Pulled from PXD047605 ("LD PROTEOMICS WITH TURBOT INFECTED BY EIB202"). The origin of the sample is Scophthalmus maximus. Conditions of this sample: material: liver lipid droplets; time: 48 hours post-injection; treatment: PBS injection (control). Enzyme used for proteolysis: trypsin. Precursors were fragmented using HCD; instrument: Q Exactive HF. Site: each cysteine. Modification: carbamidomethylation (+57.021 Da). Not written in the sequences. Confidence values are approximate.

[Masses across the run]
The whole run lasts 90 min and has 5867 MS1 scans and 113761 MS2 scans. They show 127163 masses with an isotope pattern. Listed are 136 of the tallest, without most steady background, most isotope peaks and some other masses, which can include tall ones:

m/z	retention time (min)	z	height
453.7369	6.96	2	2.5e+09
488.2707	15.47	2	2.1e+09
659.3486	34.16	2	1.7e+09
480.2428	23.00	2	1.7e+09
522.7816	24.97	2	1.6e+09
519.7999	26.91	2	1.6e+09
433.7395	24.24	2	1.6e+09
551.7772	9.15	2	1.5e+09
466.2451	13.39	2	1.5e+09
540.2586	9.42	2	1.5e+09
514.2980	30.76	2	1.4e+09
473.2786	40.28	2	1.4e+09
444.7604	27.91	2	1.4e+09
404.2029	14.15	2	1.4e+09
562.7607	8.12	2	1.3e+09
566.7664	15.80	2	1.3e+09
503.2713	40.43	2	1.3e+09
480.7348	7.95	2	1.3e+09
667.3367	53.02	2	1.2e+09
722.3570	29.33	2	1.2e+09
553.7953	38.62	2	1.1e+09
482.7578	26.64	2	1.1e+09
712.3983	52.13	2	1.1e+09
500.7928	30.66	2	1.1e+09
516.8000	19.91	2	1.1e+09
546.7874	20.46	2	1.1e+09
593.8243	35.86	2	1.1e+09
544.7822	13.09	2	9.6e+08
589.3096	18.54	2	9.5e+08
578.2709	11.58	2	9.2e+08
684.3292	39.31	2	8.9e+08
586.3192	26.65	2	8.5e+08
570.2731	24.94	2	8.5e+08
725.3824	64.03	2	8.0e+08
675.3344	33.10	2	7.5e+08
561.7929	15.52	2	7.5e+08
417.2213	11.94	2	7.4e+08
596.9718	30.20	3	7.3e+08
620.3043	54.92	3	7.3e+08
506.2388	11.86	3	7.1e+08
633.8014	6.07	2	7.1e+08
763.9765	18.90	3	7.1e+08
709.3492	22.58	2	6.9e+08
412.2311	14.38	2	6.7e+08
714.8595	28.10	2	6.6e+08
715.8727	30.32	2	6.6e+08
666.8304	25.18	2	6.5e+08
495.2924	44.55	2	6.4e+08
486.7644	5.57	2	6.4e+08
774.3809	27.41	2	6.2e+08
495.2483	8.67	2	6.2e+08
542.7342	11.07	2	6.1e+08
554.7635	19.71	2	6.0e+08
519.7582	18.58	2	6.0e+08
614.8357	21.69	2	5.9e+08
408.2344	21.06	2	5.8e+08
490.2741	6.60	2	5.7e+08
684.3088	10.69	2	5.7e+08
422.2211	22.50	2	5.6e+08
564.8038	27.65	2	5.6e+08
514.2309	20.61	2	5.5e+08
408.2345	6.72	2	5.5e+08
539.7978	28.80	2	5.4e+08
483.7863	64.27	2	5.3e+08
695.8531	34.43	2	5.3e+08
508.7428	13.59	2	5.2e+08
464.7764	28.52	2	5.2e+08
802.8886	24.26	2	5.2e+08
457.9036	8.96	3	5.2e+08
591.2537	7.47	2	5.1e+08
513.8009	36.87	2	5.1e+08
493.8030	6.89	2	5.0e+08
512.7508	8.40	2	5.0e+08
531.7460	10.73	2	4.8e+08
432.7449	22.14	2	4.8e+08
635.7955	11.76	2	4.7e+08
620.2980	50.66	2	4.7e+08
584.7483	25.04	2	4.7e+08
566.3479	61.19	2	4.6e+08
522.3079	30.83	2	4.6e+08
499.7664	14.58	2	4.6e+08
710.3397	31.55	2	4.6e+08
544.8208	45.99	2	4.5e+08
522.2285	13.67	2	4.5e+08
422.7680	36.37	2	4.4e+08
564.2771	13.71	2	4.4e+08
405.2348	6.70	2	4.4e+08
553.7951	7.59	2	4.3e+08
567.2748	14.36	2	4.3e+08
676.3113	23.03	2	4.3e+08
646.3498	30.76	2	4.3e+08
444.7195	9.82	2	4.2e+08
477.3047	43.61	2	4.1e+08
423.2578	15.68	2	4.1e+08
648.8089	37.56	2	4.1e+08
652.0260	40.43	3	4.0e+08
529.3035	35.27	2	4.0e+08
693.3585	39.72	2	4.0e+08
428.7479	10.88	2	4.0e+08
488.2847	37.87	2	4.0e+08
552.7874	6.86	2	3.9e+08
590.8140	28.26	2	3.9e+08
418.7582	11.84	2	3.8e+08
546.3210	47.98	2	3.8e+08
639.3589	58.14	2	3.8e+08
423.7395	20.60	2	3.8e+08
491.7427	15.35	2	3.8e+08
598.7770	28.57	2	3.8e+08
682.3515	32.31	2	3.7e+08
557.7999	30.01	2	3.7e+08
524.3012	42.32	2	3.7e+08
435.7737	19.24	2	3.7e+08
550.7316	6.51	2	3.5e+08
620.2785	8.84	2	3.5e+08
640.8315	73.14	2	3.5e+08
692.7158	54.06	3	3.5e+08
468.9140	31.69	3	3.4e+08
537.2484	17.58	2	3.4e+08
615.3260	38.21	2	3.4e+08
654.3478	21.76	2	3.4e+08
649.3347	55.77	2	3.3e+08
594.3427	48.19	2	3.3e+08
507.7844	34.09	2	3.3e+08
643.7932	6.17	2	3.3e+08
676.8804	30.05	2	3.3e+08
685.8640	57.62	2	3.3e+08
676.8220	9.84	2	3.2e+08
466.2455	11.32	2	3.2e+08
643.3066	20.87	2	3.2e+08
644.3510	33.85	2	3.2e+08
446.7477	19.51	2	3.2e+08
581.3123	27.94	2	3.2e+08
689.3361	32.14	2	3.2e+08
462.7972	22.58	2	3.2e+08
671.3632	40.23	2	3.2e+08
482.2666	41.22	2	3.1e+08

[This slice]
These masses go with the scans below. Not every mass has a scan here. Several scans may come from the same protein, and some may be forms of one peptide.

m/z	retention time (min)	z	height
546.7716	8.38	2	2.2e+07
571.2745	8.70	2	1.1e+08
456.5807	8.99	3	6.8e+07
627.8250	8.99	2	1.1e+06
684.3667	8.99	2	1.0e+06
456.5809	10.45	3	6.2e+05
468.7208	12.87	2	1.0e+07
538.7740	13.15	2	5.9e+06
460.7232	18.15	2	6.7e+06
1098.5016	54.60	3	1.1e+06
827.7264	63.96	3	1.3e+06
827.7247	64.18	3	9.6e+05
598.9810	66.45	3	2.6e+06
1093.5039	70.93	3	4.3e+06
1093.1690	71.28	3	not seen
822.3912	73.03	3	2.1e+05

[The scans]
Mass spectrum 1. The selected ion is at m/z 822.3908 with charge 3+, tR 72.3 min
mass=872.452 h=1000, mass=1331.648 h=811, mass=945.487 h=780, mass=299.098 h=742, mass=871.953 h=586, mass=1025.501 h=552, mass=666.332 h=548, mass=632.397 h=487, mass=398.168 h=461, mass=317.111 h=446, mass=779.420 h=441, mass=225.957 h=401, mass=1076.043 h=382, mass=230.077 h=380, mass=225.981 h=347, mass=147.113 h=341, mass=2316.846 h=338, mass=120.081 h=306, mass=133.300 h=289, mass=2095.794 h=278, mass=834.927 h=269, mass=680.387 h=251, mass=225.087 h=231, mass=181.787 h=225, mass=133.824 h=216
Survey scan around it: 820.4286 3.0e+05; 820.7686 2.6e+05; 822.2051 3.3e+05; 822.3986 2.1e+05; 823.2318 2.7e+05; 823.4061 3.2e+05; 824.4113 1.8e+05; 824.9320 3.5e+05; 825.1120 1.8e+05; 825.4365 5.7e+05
Fragment matches: 147.113 is y1 +K, 632.397 is y6, 1331.648 is y12, 666.332 is y12++, 779.420 is y14++ +LL, 871.953 is y16++ +GQ, 945.487 is y17++ +F, 1025.501 is y18++ +C, 230.077 is b3 +DGG, 317.111 is b4 +S, 834.927 is y15-NH3++, 299.098 is b4-H2O, 398.168 is b5-H2O, 120.081 is F immonium, 872.452 is y16++ M+1
Peptide: DGGSVCFGQLLGMCDHVSLTLAK
Estimated probability: 90%
Competing matches: -
Source protein: Proline dehydrogenase (prodh2, A0A8D3B252)

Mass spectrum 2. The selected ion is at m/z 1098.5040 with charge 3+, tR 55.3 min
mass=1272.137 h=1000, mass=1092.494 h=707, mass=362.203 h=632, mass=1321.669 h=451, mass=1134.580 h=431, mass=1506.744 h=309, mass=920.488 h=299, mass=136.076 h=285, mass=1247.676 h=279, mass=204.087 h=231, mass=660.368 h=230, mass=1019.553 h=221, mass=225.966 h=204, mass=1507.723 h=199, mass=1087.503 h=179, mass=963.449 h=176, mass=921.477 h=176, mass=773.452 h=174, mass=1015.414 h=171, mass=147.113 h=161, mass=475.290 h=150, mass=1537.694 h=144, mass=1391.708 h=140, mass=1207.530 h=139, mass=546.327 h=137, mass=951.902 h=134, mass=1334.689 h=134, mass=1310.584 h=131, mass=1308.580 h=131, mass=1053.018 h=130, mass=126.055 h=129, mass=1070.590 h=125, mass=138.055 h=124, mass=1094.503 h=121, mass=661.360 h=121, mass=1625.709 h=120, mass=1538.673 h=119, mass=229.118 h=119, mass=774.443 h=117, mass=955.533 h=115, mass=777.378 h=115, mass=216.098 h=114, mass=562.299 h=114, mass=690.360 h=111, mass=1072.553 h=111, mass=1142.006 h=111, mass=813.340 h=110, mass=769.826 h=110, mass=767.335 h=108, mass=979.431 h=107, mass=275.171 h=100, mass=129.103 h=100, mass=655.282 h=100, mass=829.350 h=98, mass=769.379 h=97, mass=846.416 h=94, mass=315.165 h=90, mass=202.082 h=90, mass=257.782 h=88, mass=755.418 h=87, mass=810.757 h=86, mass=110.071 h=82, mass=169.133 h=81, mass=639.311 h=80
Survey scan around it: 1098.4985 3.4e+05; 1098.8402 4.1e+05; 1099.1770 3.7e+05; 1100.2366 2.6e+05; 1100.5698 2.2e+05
Fragment matches: 147.113 is y1 +K, 275.171 is y2 +Q, 362.203 is y3 +S, 475.290 is y4 +I, 546.327 is y5 +A, 660.368 is y6 +N, 773.452 is y7 +L, 920.488 is y8 +M(ox), 1019.553 is y9 +V, 1134.580 is y10 +D, 1247.676 is y11 +L, 1334.689 is y12 +S, 1391.708 is y13 +G, 1506.744 is y14 +N(deam), 229.118 is b2 +LD, 562.299 is b5 +PVH, 690.360 is b6 +Q, 777.378 is b7 +S, 1092.494 is b9 +WE, 1207.530 is b10 +D, 1308.580 is b11 +T, 951.902 is b16++, 129.103 is y1-H2O, 1070.590 is y10-CH4SO, 1015.414 is b18-NH3++, 216.098 is internal-QS, 110.071 is H immonium, 136.076 is Y immonium
Peptide: LDPVHQSWEDTNDSYN(deam)GSLDVM(ox)LNAISQK
Estimated probability: 65%
Competing matches: LDPVHQSWEDTN(deam)DSYNGSLDVM(ox)LNAISQK - 25%
Source protein: Proline dehydrogenase (prodh2, A0A8D3B252)

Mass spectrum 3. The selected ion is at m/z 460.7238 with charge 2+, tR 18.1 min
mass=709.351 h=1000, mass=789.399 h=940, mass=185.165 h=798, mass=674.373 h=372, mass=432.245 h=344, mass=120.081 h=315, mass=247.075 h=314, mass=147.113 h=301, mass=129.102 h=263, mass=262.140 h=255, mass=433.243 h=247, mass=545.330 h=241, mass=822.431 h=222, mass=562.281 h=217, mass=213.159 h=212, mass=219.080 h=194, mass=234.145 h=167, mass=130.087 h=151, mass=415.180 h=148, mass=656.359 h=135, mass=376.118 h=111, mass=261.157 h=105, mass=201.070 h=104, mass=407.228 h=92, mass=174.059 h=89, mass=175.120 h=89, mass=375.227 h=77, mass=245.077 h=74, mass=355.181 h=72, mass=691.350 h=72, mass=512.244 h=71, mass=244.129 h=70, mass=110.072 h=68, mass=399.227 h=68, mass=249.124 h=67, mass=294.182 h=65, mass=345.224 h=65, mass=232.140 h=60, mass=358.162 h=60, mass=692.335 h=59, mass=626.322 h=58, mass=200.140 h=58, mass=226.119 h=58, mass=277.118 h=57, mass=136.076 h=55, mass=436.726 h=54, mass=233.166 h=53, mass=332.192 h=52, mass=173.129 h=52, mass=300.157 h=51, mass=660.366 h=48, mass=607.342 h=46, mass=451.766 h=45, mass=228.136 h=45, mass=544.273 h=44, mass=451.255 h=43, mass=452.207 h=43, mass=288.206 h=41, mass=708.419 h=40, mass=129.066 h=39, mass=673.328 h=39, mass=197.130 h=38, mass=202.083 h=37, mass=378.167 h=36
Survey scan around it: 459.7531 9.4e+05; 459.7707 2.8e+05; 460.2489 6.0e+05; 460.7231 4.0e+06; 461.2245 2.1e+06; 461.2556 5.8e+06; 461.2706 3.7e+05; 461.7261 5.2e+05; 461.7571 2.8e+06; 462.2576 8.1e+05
Fragment matches: 147.113 is y1 +K, 262.140 is y2 +D, 375.227 is y3 +I, 432.245 is y4 +G, 545.330 is y5 +L, 674.373 is y6 +E, 789.399 is y7 +D, 247.075 is b2 +MD, 376.118 is b3 +E, 129.102 is y1-H2O, 130.087 is y1-NH3, 244.129 is y2-H2O, 656.359 is y6-H2O, 219.080 is a2, 452.207 is parent-NH3++, 300.157 is internal-ELG, 358.162 is internal-DEL, 399.227 is internal-LGID, 415.180 is internal-DELG
Peptide: MDELGIDK
Estimated probability: 99%
Competing matches: -
Source protein: Proline dehydrogenase (prodh2, A0A8D3B252)
Likely co-fragmented peptide: VLFETANK (2+), giving 213.159 is b2, 261.157 is y2, 332.192 is y3, 433.243 is y4, 562.281 is y5, 709.351 is y6, 822.431 is y7

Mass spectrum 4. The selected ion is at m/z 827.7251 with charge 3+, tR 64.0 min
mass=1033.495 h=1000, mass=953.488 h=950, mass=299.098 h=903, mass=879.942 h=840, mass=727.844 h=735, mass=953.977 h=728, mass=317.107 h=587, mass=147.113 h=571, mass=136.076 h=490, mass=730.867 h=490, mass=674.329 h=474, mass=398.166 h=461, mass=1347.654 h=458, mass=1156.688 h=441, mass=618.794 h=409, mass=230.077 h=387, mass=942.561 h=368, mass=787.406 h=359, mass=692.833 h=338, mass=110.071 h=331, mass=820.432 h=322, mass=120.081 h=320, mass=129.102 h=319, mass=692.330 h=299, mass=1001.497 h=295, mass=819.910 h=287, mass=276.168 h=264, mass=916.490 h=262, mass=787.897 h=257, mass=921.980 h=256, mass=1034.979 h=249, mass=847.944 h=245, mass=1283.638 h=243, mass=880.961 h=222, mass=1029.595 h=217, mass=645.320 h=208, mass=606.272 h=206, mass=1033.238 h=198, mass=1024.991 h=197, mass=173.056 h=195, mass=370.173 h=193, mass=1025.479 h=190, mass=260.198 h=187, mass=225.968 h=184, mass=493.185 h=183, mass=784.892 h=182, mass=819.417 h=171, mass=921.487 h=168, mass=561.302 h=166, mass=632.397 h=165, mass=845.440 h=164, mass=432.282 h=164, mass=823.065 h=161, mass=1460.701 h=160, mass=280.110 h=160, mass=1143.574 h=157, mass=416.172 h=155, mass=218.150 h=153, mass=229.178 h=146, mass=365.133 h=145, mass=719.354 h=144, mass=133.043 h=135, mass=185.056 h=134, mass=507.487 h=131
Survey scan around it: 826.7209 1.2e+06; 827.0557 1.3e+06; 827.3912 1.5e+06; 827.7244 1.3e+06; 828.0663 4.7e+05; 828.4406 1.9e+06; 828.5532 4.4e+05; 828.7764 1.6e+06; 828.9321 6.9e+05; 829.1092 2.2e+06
Compared with scan 1, this peptide measures about 16.00 Da heavier. Recurring here: that scan's b3, b4, y1 and y6. Shifted by that mass, divided by the ion's charge: that scan's y12 to 1347.654, y12++ to 674.329, y14++ to 787.406, y16++ to 879.942, y17++ to 953.488.
Fragment matches: 147.113 is y1 +K, 218.150 is y2 +A, 432.282 is y4 +TL, 632.397 is y6 +SL, 1143.574 is y10, 1347.654 is y12 +GM(ox), 674.329 is y12++, 1460.701 is y13 +L, 730.867 is y13++, 787.406 is y14++ +L, 879.942 is y16++ +GQ, 953.488 is y17++ +F, 1033.495 is y18++ +C, 173.056 is b2 +DG, 230.077 is b3 +G, 317.107 is b4 +S, 416.172 is b5 +V, 129.102 is y1-H2O, 1283.638 is y12-CH4SO, 847.944 is y16-CH4SO++, 921.487 is y17-CH4SO++, 1001.497 is y18-CH4SO++, 1024.991 is y18-NH3++, 299.098 is b4-H2O, 398.166 is b5-H2O, 493.185 is internal-CFGQ, 110.071 is H immonium, 120.081 is F immonium, 133.043 is C(cam) immonium, 921.980 is y17-CH4SO++ M+1
Peptide: DGGSVCFGQLLGM(ox)CDHVSLTLAK
Estimated probability: 99%
Competing matches: -
Source protein: Proline dehydrogenase (prodh2, A0A8D3B252)

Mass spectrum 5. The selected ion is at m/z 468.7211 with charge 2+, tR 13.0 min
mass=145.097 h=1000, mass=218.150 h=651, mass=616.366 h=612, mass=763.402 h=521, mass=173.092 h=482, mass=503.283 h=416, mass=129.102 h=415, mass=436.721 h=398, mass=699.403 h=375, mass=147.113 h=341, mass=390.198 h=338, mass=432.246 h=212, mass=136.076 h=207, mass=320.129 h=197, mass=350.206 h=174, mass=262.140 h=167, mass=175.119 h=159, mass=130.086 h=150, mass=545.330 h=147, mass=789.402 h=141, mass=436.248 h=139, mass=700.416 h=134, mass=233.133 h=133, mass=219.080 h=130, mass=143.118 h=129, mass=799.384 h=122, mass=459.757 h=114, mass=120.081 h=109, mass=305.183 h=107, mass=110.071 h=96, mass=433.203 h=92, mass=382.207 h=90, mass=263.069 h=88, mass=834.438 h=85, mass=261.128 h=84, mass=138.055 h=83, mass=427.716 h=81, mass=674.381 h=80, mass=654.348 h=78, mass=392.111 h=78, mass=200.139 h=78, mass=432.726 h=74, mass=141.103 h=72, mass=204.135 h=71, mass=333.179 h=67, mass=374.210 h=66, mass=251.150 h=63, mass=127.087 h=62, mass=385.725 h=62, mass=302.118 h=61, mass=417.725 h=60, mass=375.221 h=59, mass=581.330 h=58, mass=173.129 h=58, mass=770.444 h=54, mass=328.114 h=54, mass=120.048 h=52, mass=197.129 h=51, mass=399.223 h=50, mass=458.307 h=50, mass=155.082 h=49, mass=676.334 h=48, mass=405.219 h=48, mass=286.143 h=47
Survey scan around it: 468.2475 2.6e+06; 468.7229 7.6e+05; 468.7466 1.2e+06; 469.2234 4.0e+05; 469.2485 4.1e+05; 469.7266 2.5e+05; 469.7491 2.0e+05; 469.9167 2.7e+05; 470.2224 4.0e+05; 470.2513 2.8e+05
Relative to scan 3, the neutral mass is about 15.99 Da heavier. Shared peaks include scan 3's y1, y2, y3, y4, y5, y6 and y7. Shifted by that mass: that scan's b2 to 263.069, b3 to 392.111.
Fragment matches: 147.113 is y1 +K, 262.140 is y2 +D, 375.221 is y3 +I, 432.246 is y4 +G, 545.330 is y5 +L, 674.381 is y6 +E, 789.402 is y7 +D, 263.069 is b2 +M(ox)D, 392.111 is b3 +E, 129.102 is y1-H2O, 130.086 is y1-NH3, 328.114 is b3-CH4SO, 120.048 is a1, 436.721 is parent-CH4SO++
Peptide: M(ox)DELGIDK
Estimated probability: 90%
Competing matches: -
Source protein: Proline dehydrogenase (prodh2, A0A8D3B252)

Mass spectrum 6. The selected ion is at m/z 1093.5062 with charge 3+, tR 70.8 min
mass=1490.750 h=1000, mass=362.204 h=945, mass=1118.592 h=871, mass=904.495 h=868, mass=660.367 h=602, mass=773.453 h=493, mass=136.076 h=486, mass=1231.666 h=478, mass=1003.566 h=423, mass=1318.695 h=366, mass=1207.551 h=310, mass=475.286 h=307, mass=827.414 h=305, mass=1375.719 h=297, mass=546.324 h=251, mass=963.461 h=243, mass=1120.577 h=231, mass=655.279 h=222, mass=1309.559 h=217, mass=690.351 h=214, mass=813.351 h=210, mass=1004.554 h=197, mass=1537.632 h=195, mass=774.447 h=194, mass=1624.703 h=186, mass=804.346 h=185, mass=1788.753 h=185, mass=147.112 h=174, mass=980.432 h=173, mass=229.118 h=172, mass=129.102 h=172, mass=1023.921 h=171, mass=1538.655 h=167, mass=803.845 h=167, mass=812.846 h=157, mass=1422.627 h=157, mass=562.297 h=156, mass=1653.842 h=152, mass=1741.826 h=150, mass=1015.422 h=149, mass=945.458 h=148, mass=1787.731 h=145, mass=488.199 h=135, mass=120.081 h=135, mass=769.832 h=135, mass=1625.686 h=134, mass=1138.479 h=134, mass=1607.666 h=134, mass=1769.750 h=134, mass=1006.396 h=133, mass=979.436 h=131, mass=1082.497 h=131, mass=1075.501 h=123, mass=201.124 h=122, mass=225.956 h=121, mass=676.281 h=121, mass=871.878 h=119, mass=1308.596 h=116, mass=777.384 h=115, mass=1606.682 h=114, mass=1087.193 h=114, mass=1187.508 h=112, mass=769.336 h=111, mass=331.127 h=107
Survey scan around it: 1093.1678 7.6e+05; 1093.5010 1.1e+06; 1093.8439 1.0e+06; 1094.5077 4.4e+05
Fragment matches: 147.112 is y1 +K, 362.204 is y3 +SQ, 475.286 is y4 +I, 546.324 is y5 +A, 660.367 is y6 +N, 773.453 is y7 +L, 904.495 is y8 +M, 1003.566 is y9 +V, 1118.592 is y10 +D, 1231.666 is y11 +L, 1318.695 is y12 +S, 1375.719 is y13 +G, 1490.750 is y14 +N(deam), 1653.842 is y15 +Y, 827.414 is y15++, 229.118 is b2 +LD, 562.297 is b5 +PVH, 690.351 is b6 +Q, 777.384 is b7 +S, 963.461 is b8 +W, 1207.551 is b10 +ED, 1308.596 is b11 +T, 1422.627 is b12 +N, 1537.632 is b13 +D, 769.336 is b13++, 1624.703 is b14 +S, 812.846 is b14++, 1787.731 is b15 +Y, 1023.921 is b18++ +N(deam)GS, 1187.508 is b21++ +LDV, 1309.559 is b23++ +ML, 129.102 is y1-H2O, 945.458 is b8-H2O, 1075.501 is b9-NH3, 1606.682 is b14-H2O, 1607.666 is b14-NH3, 803.845 is b14-H2O++, 804.346 is b14-NH3++, 1769.750 is b15-H2O, 1015.422 is b18-NH3++, 201.124 is a2, 331.127 is internal-DTN, 136.076 is Y immonium, 769.832 is b13++ M+1, 813.351 is b14++ M+1
Peptide: LDPVHQSWEDTNDSYN(deam)GSLDVMLNAISQK at M+1
Estimated probability: 90%
Competing matches: -
Source protein: Proline dehydrogenase (prodh2, A0A8D3B252)

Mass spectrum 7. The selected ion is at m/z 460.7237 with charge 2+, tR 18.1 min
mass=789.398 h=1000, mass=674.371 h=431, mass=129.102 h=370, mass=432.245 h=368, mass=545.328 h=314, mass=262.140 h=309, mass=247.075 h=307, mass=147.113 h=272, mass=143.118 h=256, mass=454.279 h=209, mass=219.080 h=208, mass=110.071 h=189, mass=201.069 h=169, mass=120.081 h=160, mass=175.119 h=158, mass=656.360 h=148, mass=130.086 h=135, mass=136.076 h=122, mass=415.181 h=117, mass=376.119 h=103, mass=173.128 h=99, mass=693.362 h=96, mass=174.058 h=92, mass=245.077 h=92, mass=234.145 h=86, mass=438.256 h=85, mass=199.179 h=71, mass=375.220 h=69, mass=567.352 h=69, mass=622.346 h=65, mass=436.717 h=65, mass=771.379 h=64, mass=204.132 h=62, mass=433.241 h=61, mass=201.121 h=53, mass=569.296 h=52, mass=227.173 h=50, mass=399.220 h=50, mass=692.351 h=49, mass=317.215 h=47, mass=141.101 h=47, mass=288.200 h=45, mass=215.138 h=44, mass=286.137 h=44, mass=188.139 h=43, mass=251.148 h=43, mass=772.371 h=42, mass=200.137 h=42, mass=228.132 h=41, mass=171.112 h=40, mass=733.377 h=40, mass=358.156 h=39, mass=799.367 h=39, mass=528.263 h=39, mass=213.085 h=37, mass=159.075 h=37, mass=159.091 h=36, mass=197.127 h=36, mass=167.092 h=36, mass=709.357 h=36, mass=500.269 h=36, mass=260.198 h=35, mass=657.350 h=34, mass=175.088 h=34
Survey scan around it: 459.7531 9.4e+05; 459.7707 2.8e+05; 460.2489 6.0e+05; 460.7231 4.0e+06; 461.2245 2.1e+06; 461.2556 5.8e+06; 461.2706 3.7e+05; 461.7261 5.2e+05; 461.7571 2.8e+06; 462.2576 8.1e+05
Same precursor as scan 3 and at about the same time. Shared peaks include scan 3's b3, y1, y2, y3, y4, y5, y6 and y7.
Fragment matches: 147.113 is y1 +K, 262.140 is y2 +D, 375.220 is y3 +I, 432.245 is y4 +G, 545.328 is y5 +L, 674.371 is y6 +E, 789.398 is y7 +D, 247.075 is b2 +MD, 376.119 is b3 +E, 129.102 is y1-H2O, 130.086 is y1-NH3, 656.360 is y6-H2O, 657.350 is y6-NH3, 772.371 is y7-NH3, 219.080 is a2, 143.118 is internal-LG-CO, 171.112 is internal-LG, 245.077 is internal-DE, 286.137 is internal-GID, 415.181 is internal-DELG
Peptide: MDELGIDK
Estimated probability: 99%
Competing matches: -
Source protein: Proline dehydrogenase (prodh2, A0A8D3B252)

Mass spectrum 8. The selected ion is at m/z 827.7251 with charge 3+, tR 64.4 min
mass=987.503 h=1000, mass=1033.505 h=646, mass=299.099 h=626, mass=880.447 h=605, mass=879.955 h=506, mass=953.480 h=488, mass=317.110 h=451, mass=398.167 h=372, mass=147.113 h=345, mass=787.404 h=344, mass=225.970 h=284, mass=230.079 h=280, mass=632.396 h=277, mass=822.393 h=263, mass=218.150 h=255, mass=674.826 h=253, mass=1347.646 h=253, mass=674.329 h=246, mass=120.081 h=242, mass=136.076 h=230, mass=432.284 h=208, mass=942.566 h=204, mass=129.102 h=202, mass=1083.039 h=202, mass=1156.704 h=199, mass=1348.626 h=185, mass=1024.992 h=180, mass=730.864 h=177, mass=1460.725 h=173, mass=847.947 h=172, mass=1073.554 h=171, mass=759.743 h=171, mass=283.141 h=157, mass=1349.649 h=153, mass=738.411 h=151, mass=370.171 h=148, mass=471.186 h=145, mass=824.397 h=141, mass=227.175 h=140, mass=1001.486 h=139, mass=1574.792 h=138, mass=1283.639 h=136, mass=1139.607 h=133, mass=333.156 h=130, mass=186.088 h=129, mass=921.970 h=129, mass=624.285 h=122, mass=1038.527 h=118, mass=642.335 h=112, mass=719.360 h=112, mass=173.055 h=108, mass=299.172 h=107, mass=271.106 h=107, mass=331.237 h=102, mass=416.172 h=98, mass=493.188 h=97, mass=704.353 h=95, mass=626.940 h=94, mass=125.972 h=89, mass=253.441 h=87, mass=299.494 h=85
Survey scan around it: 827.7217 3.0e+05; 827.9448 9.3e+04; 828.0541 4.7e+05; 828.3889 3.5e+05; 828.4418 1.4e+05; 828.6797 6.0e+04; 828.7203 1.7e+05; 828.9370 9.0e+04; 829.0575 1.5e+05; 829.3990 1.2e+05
Same precursor as scan 4 and at about the same time. Recurring here: scan 4's y12, y12++, y13, y13++, y14++, y16++, y17++ and y18++.
Fragment matches: 147.113 is y1 +K, 218.150 is y2 +A, 331.237 is y3 +L, 432.284 is y4 +T, 632.396 is y6 +SL, 1347.646 is y12, 674.329 is y12++, 1460.725 is y13 +L, 730.864 is y13++, 787.404 is y14++ +L, 879.955 is y16++ +GQ, 953.480 is y17++ +F, 1033.505 is y18++ +C, 1083.039 is y19++ +V, 173.055 is b2 +DG, 230.079 is b3 +G, 317.110 is b4 +S, 416.172 is b5 +V, 129.102 is y1-H2O, 1283.639 is y12-CH4SO, 847.947 is y16-CH4SO++, 1024.992 is y18-NH3++, 299.099 is b4-H2O, 398.167 is b5-H2O, 186.088 is internal-GQ, 227.175 is internal-LL, 299.172 is internal-GQL, 333.156 is internal-FGQ, 493.188 is internal-CFGQ, 120.081 is F immonium, 674.826 is y12++ M+1
Peptide: DGGSVCFGQLLGM(ox)CDHVSLTLAK
Estimated probability: 99%
Competing matches: -
Source protein: Proline dehydrogenase (prodh2, A0A8D3B252)

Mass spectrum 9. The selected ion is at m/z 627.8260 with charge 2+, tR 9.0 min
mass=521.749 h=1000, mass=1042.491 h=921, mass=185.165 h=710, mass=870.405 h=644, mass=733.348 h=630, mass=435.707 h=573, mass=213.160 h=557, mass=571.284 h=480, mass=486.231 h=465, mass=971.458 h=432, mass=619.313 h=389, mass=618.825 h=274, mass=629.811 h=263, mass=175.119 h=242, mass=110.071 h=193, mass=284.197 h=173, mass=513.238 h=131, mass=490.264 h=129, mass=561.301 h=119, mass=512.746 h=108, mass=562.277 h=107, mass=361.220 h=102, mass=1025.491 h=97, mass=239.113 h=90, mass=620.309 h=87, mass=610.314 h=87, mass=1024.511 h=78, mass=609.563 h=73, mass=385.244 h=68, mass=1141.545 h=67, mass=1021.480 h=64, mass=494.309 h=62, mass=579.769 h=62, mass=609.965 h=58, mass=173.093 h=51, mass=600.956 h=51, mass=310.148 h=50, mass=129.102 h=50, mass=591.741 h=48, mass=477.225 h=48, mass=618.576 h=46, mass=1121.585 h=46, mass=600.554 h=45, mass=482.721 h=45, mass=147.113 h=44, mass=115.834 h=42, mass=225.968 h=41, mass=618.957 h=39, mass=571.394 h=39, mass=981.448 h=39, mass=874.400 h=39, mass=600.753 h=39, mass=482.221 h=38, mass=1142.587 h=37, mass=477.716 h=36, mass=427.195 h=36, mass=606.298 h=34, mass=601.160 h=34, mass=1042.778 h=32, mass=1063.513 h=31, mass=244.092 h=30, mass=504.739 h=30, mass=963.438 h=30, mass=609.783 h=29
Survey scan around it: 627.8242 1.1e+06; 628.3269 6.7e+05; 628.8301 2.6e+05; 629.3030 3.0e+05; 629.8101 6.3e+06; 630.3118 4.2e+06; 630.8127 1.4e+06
Fragment matches: 175.119 is y1 +R, 361.220 is y3 +SV, 490.264 is y4 +E, 733.348 is y6 +NE, 870.405 is y7 +H, 435.707 is y7++, 971.458 is y8 +T, 486.231 is y8++, 1042.491 is y9 +A, 521.749 is y9++, 571.284 is y10++ +V, 213.160 is b2 +IV, 284.197 is b3 +A, 385.244 is b4 +T, 427.195 is y7-NH3++, 477.225 is y8-H2O++, 477.716 is y8-NH3++, 512.746 is y9-H2O++, 513.238 is y9-NH3++, 562.277 is y10-H2O++, 482.721 is b9-NH3++, 1063.513 is b10-NH3, 185.165 is a2, 618.825 is parent-H2O++, 173.093 is internal-AT, 239.113 is internal-TH, 244.092 is internal-NE, 110.071 is H immonium
Peptide: IVATHNEESVR
Estimated probability: 99%
Competing matches: -
Source protein: Proline dehydrogenase (prodh2, A0A8D3B252)

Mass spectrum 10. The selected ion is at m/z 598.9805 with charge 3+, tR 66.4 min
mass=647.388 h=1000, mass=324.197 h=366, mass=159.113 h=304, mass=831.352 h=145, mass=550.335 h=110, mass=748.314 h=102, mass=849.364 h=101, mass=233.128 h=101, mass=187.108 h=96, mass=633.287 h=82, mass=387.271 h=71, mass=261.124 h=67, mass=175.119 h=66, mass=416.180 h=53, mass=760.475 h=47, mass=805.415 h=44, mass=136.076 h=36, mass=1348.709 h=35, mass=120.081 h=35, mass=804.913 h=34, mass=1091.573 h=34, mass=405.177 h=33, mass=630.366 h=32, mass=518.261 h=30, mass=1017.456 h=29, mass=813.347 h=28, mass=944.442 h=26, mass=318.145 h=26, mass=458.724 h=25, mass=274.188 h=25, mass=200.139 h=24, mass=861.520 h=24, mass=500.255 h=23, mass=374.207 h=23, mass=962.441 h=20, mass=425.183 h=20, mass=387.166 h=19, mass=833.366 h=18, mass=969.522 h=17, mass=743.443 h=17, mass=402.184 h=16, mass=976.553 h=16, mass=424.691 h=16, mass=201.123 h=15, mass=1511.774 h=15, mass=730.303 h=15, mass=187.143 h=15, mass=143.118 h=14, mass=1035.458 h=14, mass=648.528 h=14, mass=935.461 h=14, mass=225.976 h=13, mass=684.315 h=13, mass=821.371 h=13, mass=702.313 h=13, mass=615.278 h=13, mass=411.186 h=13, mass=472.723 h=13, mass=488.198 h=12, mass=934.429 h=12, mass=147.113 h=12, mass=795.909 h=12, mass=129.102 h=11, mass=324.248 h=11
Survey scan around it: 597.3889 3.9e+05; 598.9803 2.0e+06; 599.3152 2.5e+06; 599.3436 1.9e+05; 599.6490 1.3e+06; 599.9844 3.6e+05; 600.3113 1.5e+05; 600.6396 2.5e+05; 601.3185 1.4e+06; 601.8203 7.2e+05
Fragment matches: 175.119 is y1 +R, 274.188 is y2 +V, 387.271 is y3 +L, 550.335 is y4 +Y, 647.388 is y5 +P, 324.197 is y5++, 760.475 is y6 +L, 861.520 is y7 +T, 976.553 is y8 +D, 1091.573 is y9 +D, 1348.709 is y12 +GSL, 1511.774 is y13 +Y, 804.913 is y14++ +P, 187.108 is b2 +SV, 1035.458 is b10, 630.366 is y5-NH3, 743.443 is y6-NH3, 795.909 is y14-H2O++, 1017.456 is b10-H2O, 159.113 is a2, 201.123 is internal-SL, 233.128 is internal-PY-CO, 261.124 is internal-PY, 318.145 is internal-PYG, 374.207 is internal-LPY, 405.177 is internal-PYGS, 518.261 is internal-PYGSL, 633.287 is internal-PYGSLD, 136.076 is Y immonium, 805.415 is y14++ M+1
Peptide: SVPYGSLDDTLPYLVR
Estimated probability: 99%
Competing matches: -
Source protein: Proline dehydrogenase (prodh2, A0A8D3B252)

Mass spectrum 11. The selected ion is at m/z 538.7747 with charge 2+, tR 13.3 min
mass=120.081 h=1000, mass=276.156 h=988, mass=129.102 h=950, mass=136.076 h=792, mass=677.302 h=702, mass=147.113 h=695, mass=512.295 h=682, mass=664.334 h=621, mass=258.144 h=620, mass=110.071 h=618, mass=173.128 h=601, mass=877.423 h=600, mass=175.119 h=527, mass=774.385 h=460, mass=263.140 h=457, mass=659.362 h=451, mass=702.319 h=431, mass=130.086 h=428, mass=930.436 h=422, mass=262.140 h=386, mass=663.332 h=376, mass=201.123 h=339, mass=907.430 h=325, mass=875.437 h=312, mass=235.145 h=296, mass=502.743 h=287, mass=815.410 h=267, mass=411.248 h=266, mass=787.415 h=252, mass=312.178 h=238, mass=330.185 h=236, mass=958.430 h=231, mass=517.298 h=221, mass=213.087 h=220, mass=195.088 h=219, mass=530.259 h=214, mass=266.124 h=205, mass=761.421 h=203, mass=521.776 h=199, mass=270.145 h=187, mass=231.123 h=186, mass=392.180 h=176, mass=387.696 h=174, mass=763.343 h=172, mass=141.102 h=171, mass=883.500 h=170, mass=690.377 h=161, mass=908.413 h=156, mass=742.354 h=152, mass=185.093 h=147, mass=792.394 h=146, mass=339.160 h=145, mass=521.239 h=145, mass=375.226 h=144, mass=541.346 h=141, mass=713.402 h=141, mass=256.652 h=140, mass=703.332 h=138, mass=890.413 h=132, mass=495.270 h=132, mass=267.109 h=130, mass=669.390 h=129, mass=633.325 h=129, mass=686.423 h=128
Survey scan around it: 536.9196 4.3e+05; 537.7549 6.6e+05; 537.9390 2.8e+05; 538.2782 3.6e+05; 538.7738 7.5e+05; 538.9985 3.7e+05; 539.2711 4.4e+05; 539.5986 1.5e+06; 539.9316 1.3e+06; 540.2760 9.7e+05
Relative to scan 3, this peptide measures about 156.10 Da heavier. Recurring here: scan 3's y1, y2 and y3.
Fragment matches: 147.113 is y1 +K, 262.140 is y2 +D, 375.226 is y3 +I, 702.319 is b6, 815.410 is b7 +I, 930.436 is b8 +D, 129.102 is y1-H2O, 130.086 is y1-NH3, 787.415 is a7, 530.259 is parent-NH3++
Peptide: RMDELGIDK
Estimated probability: 90%
Competing matches: -
Source protein: Proline dehydrogenase (prodh2, A0A8D3B252)
Likely co-fragmented peptide: KHEAFETDFTVHR (3+), giving 175.119 is y1, 312.178 is y2, 411.248 is y3, 512.295 is y4, 659.362 is y5, 742.354 is b6, 774.385 is y6, 875.437 is y7, 958.430 is b8

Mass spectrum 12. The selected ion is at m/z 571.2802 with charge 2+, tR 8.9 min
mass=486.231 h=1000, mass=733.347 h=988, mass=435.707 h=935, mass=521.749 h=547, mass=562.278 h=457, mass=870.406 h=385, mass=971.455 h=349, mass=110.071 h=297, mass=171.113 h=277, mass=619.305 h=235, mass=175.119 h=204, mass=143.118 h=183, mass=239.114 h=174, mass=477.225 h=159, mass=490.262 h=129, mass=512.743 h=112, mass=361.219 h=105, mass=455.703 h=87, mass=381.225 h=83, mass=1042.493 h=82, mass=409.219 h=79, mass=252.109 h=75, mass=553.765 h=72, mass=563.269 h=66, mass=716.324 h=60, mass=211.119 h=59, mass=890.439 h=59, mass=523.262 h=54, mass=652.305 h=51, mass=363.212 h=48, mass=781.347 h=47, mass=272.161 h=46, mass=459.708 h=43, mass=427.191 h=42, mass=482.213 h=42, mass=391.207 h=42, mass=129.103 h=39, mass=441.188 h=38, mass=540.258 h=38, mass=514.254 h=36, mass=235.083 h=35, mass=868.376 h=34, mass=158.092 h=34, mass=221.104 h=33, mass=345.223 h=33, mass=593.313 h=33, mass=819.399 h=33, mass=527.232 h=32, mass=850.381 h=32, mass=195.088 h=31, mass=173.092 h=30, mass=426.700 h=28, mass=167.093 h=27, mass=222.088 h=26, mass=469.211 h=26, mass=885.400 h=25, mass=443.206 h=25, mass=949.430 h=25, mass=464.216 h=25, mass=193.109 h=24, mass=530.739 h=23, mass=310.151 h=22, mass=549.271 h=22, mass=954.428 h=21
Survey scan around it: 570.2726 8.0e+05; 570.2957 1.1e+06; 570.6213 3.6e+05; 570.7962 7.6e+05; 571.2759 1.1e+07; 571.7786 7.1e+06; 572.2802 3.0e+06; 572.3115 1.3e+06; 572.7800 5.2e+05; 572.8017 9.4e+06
Against scan 9, the neutral mass is about 113.09 Da lighter. Shared peaks include that scan's y4, y6, y7, y7++, y8, y8++, y9 and y9++.
Fragment matches: 175.119 is y1 +R, 361.219 is y3 +SV, 490.262 is y4 +E, 619.305 is y5 +E, 733.347 is y6 +N, 870.406 is y7 +H, 435.707 is y7++, 971.455 is y8 +T, 486.231 is y8++, 1042.493 is y9 +A, 521.749 is y9++, 171.113 is b2 +VA, 272.161 is b3 +T, 409.219 is b4 +H, 523.262 is b5 +N, 652.305 is b6 +E, 781.347 is b7 +E, 868.376 is b8 +S, 158.092 is y1-NH3, 716.324 is y6-NH3, 426.700 is y7-H2O++, 427.191 is y7-NH3++, 954.428 is y8-NH3, 477.225 is y8-H2O++, 512.743 is y9-H2O++, 391.207 is b4-H2O, 949.430 is b9-H2O, 143.118 is a2, 381.225 is a4, 562.278 is parent-H2O++, 173.092 is internal-AT, 211.119 is internal-TH-CO, 221.104 is internal-TH-H2O, 239.114 is internal-TH, 252.109 is internal-HN, 310.151 is internal-ATH, 110.071 is H immonium
Peptide: VATHNEESVR
Estimated probability: 90%
Competing matches: -
Source protein: Proline dehydrogenase (prodh2, A0A8D3B252)

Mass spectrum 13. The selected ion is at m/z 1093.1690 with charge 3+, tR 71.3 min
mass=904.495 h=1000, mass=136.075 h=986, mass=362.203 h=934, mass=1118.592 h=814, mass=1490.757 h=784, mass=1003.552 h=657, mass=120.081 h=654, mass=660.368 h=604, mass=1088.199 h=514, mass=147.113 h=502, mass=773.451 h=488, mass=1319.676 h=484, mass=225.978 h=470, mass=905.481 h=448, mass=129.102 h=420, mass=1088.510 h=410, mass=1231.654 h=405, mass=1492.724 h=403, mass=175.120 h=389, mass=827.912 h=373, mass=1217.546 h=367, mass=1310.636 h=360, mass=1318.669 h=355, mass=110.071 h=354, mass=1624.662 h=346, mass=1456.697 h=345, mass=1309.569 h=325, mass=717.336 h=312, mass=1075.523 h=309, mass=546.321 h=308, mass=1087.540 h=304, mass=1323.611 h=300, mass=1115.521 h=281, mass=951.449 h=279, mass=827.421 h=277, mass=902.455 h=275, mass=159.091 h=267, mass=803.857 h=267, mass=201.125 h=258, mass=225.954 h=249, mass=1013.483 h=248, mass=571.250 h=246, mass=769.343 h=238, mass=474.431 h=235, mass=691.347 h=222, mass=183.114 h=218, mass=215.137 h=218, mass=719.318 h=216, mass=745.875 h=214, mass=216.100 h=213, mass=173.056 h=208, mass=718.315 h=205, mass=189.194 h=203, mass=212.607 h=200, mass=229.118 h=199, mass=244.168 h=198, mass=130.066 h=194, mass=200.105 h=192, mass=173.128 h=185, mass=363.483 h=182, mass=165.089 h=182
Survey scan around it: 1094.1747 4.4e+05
Fragment matches: 147.113 is y1 +K, 362.203 is y3 +SQ, 546.321 is y5 +AI, 660.368 is y6 +N, 773.451 is y7 +L, 904.495 is y8 +M, 1003.552 is y9 +V, 1118.592 is y10 +D, 1231.654 is y11 +L, 1490.757 is y14 +N(deam)GS, 745.875 is y14++, 827.421 is y15++ +Y, 229.118 is b2 +LD, 769.343 is b13++, 1624.662 is b14 +S, 1309.569 is b23++, 129.102 is y1-H2O, 803.857 is b14-H2O++, 201.125 is a2, 173.056 is internal-N(deam)G, 216.100 is internal-QS, 110.071 is H immonium, 136.075 is Y immonium, 159.091 is W immonium
Peptide: LDPVHQSWEDTNDSYN(deam)GSLDVMLNAISQK
Estimated probability: 75%
Competing matches: anything else - 25%
Source protein: Proline dehydrogenase (prodh2, A0A8D3B252), if the peptide is right

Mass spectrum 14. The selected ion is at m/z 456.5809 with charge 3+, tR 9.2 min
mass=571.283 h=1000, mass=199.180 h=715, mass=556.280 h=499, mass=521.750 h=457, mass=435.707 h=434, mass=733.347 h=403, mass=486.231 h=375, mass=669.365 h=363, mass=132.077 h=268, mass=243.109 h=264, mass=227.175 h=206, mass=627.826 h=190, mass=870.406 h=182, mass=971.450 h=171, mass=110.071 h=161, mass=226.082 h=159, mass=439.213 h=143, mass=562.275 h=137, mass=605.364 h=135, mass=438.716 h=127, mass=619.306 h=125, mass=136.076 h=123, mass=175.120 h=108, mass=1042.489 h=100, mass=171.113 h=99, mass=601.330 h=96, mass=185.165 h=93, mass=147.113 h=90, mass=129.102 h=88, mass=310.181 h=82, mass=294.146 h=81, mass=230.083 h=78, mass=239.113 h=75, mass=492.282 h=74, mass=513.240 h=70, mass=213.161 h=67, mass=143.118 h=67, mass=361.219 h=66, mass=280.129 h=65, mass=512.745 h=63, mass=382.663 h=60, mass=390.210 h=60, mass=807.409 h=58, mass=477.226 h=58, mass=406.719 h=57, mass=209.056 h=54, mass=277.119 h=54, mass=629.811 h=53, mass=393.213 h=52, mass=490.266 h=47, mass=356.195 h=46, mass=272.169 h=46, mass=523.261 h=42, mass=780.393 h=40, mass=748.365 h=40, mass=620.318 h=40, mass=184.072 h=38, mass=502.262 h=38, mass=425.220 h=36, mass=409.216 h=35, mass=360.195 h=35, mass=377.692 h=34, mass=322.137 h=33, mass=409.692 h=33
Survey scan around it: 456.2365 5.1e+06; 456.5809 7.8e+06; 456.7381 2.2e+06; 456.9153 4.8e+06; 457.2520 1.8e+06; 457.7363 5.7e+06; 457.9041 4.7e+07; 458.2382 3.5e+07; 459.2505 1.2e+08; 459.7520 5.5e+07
Compared with scan 9, the neutral mass is about 113.08 Da heavier. The two peak together, so the shorter may have broken off the longer in the ion source. Shared peaks include scan 9's y6, y7, y7++, y8, y8++, y9, y9++ and y10++.
Fragment matches: 175.120 is y1 +R, 361.219 is y3 +SV, 490.266 is y4 +E, 619.306 is y5 +E, 733.347 is y6 +N, 870.406 is y7 +H, 435.707 is y7++, 971.450 is y8 +T, 486.231 is y8++, 1042.489 is y9 +A, 521.750 is y9++, 571.283 is y10++ +V, 627.826 is y11++ +I, 227.175 is b2 +II, 477.226 is y8-H2O++, 512.745 is y9-H2O++, 513.240 is y9-NH3++, 562.275 is y10-H2O++, 199.180 is a2, 143.118 is internal-VA-CO, 171.113 is internal-VA, 185.165 is internal-IV-CO, 213.161 is internal-IV, 239.113 is internal-TH, 110.071 is H immonium
Peptide: IIVATHNEESVR
Estimated probability: 99%
Competing matches: -
Source protein: Proline dehydrogenase (prodh2, A0A8D3B252)

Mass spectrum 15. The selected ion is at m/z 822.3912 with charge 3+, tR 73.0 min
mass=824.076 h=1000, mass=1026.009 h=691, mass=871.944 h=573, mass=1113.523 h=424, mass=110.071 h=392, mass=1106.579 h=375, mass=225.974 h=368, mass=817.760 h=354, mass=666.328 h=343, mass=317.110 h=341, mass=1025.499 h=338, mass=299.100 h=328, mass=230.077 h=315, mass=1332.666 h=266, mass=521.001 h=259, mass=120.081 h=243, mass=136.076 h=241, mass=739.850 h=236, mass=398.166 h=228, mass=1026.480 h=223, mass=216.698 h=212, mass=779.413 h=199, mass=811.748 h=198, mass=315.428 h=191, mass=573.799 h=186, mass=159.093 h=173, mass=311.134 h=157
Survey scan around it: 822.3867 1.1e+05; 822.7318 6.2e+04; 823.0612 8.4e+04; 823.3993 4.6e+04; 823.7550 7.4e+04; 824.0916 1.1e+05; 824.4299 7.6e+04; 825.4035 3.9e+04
The same precursor as scan 1. Recurring here: scan 1's b3, b4, y12++, y14++, y16++ and y18++.
Fragment matches: 666.328 is y12++, 779.413 is y14++ +LL, 871.944 is y16++ +GQ, 1025.499 is y18++ +CF, 230.077 is b3 +DGG, 317.110 is b4 +S, 299.100 is b4-H2O, 398.166 is b5-H2O, 110.071 is H immonium, 120.081 is F immonium, 1026.009 is y18++ M+1
Peptide: DGGSVCFGQLLGMCDHVSLTLAK
Estimated probability: 90%
Competing matches: -
Source protein: Proline dehydrogenase (prodh2, A0A8D3B252)

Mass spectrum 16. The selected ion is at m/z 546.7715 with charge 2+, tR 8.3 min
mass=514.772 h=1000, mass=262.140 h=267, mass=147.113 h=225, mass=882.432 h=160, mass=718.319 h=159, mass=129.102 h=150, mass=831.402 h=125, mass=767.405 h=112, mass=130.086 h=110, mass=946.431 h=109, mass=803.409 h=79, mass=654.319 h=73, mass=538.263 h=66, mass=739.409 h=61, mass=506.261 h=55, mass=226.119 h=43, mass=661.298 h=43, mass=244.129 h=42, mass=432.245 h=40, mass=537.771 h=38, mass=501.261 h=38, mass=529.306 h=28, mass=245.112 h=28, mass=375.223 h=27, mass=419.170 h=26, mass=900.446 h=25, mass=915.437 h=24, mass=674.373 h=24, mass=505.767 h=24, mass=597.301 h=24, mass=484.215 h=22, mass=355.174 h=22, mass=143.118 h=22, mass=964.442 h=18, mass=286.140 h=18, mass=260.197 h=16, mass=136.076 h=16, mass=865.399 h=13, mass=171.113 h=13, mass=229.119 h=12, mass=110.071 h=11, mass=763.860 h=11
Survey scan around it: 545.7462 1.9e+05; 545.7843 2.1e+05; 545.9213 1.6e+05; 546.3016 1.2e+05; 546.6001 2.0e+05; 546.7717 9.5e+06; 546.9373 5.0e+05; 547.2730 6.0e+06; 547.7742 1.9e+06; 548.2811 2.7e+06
Against scan 11, this peptide measures about 15.99 Da heavier. The peaks in common include that scan's y1, y2 and y3. Moved by the same mass: scan 11's b6 to 718.319, b7 to 831.402, b8 to 946.431.
Fragment matches: 147.113 is y1 +K, 262.140 is y2 +D, 375.223 is y3 +I, 432.245 is y4 +G, 674.373 is y6 +EL, 419.170 is b3 +RM(ox)D, 661.298 is b5 +EL, 718.319 is b6 +G, 831.402 is b7 +I, 946.431 is b8 +D, 129.102 is y1-H2O, 130.086 is y1-NH3, 244.129 is y2-H2O, 245.112 is y2-NH3, 355.174 is b3-CH4SO, 484.215 is b4-CH4SO, 597.301 is b5-CH4SO, 654.319 is b6-CH4SO, 767.405 is b7-CH4SO, 882.432 is b8-CH4SO, 803.409 is a7, 514.772 is parent-CH4SO++, 537.771 is parent-H2O++, 538.263 is parent-NH3++, 286.140 is internal-GID
Peptide: RM(ox)DELGIDK
Estimated probability: 99%
Competing matches: -
Source protein: Proline dehydrogenase (prodh2, A0A8D3B252)

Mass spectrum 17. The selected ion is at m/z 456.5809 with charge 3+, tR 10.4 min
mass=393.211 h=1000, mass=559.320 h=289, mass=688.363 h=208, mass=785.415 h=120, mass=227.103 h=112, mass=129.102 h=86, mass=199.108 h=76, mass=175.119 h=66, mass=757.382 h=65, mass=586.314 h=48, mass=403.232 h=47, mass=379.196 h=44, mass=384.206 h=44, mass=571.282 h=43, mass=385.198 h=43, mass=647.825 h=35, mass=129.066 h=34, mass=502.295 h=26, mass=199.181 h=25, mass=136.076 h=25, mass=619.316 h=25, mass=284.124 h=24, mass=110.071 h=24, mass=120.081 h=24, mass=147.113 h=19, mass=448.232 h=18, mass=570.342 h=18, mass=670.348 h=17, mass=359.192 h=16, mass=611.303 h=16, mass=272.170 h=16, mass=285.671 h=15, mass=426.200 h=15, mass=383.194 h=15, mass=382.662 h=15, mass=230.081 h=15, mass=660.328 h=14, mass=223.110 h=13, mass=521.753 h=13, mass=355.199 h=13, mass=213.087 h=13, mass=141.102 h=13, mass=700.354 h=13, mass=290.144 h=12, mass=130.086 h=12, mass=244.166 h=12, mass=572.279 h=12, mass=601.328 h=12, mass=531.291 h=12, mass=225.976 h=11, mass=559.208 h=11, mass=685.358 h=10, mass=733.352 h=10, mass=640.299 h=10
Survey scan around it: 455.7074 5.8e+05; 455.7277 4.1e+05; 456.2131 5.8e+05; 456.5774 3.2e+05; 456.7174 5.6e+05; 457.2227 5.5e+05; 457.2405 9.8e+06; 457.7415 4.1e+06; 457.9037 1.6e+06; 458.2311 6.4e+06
Same precursor as scan 14. Shared peaks include that scan's y1, y5, y6, y9++ and y10++.
Fragment matches: 175.119 is y1 +R, 619.316 is y5, 733.352 is y6 +N, 521.753 is y9++ +ATH, 571.282 is y10++ +V, 199.181 is a2, 110.071 is H immonium
Peptide: IIVATHNEESVR
Estimated probability: 90%
Competing matches: -
Source protein: Proline dehydrogenase (prodh2, A0A8D3B252)
Likely co-fragmented peptide: GAPEGVIDR (2+), giving 129.066 is b2, 403.232 is y3, 559.320 is y5, 688.363 is y6, 785.415 is y7

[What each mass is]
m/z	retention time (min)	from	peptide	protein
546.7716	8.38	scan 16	RM(ox)DELGIDK	prodh2
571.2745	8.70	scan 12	VATHNEESVR	prodh2
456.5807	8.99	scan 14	IIVATHNEESVR	prodh2
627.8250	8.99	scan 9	IVATHNEESVR	prodh2
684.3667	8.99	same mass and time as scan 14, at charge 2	IIVATHNEESVR	prodh2
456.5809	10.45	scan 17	IIVATHNEESVR	prodh2
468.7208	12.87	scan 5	M(ox)DELGIDK	prodh2
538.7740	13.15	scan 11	RMDELGIDK	prodh2
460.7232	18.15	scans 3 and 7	MDELGIDK	prodh2
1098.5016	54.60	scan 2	LDPVHQSWEDTNDSYN(deam)GSLDVM(ox)LNAISQK (uncertain)	prodh2
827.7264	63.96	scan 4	DGGSVCFGQLLGM(ox)CDHVSLTLAK	prodh2
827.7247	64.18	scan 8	DGGSVCFGQLLGM(ox)CDHVSLTLAK	prodh2
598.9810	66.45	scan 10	SVPYGSLDDTLPYLVR	prodh2
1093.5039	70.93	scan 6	LDPVHQSWEDTNDSYN(deam)GSLDVMLNAISQK at M+1	prodh2
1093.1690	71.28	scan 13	LDPVHQSWEDTNDSYN(deam)GSLDVMLNAISQK (uncertain)	prodh2, if the peptide is right
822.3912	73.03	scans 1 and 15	DGGSVCFGQLLGMCDHVSLTLAK	prodh2

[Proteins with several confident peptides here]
- Scans 1, 2, 3, 4, 5, 6, 7, 8, 9, 10, 11, 12, 14, 15, 16 and 17: 8 peptides of Proline dehydrogenase (prodh2, A0A8D3B252). These scans cover residues 324-352, 358-369, 374-405 and 413-428 of its 461 residues. Scan 13 may belong here too.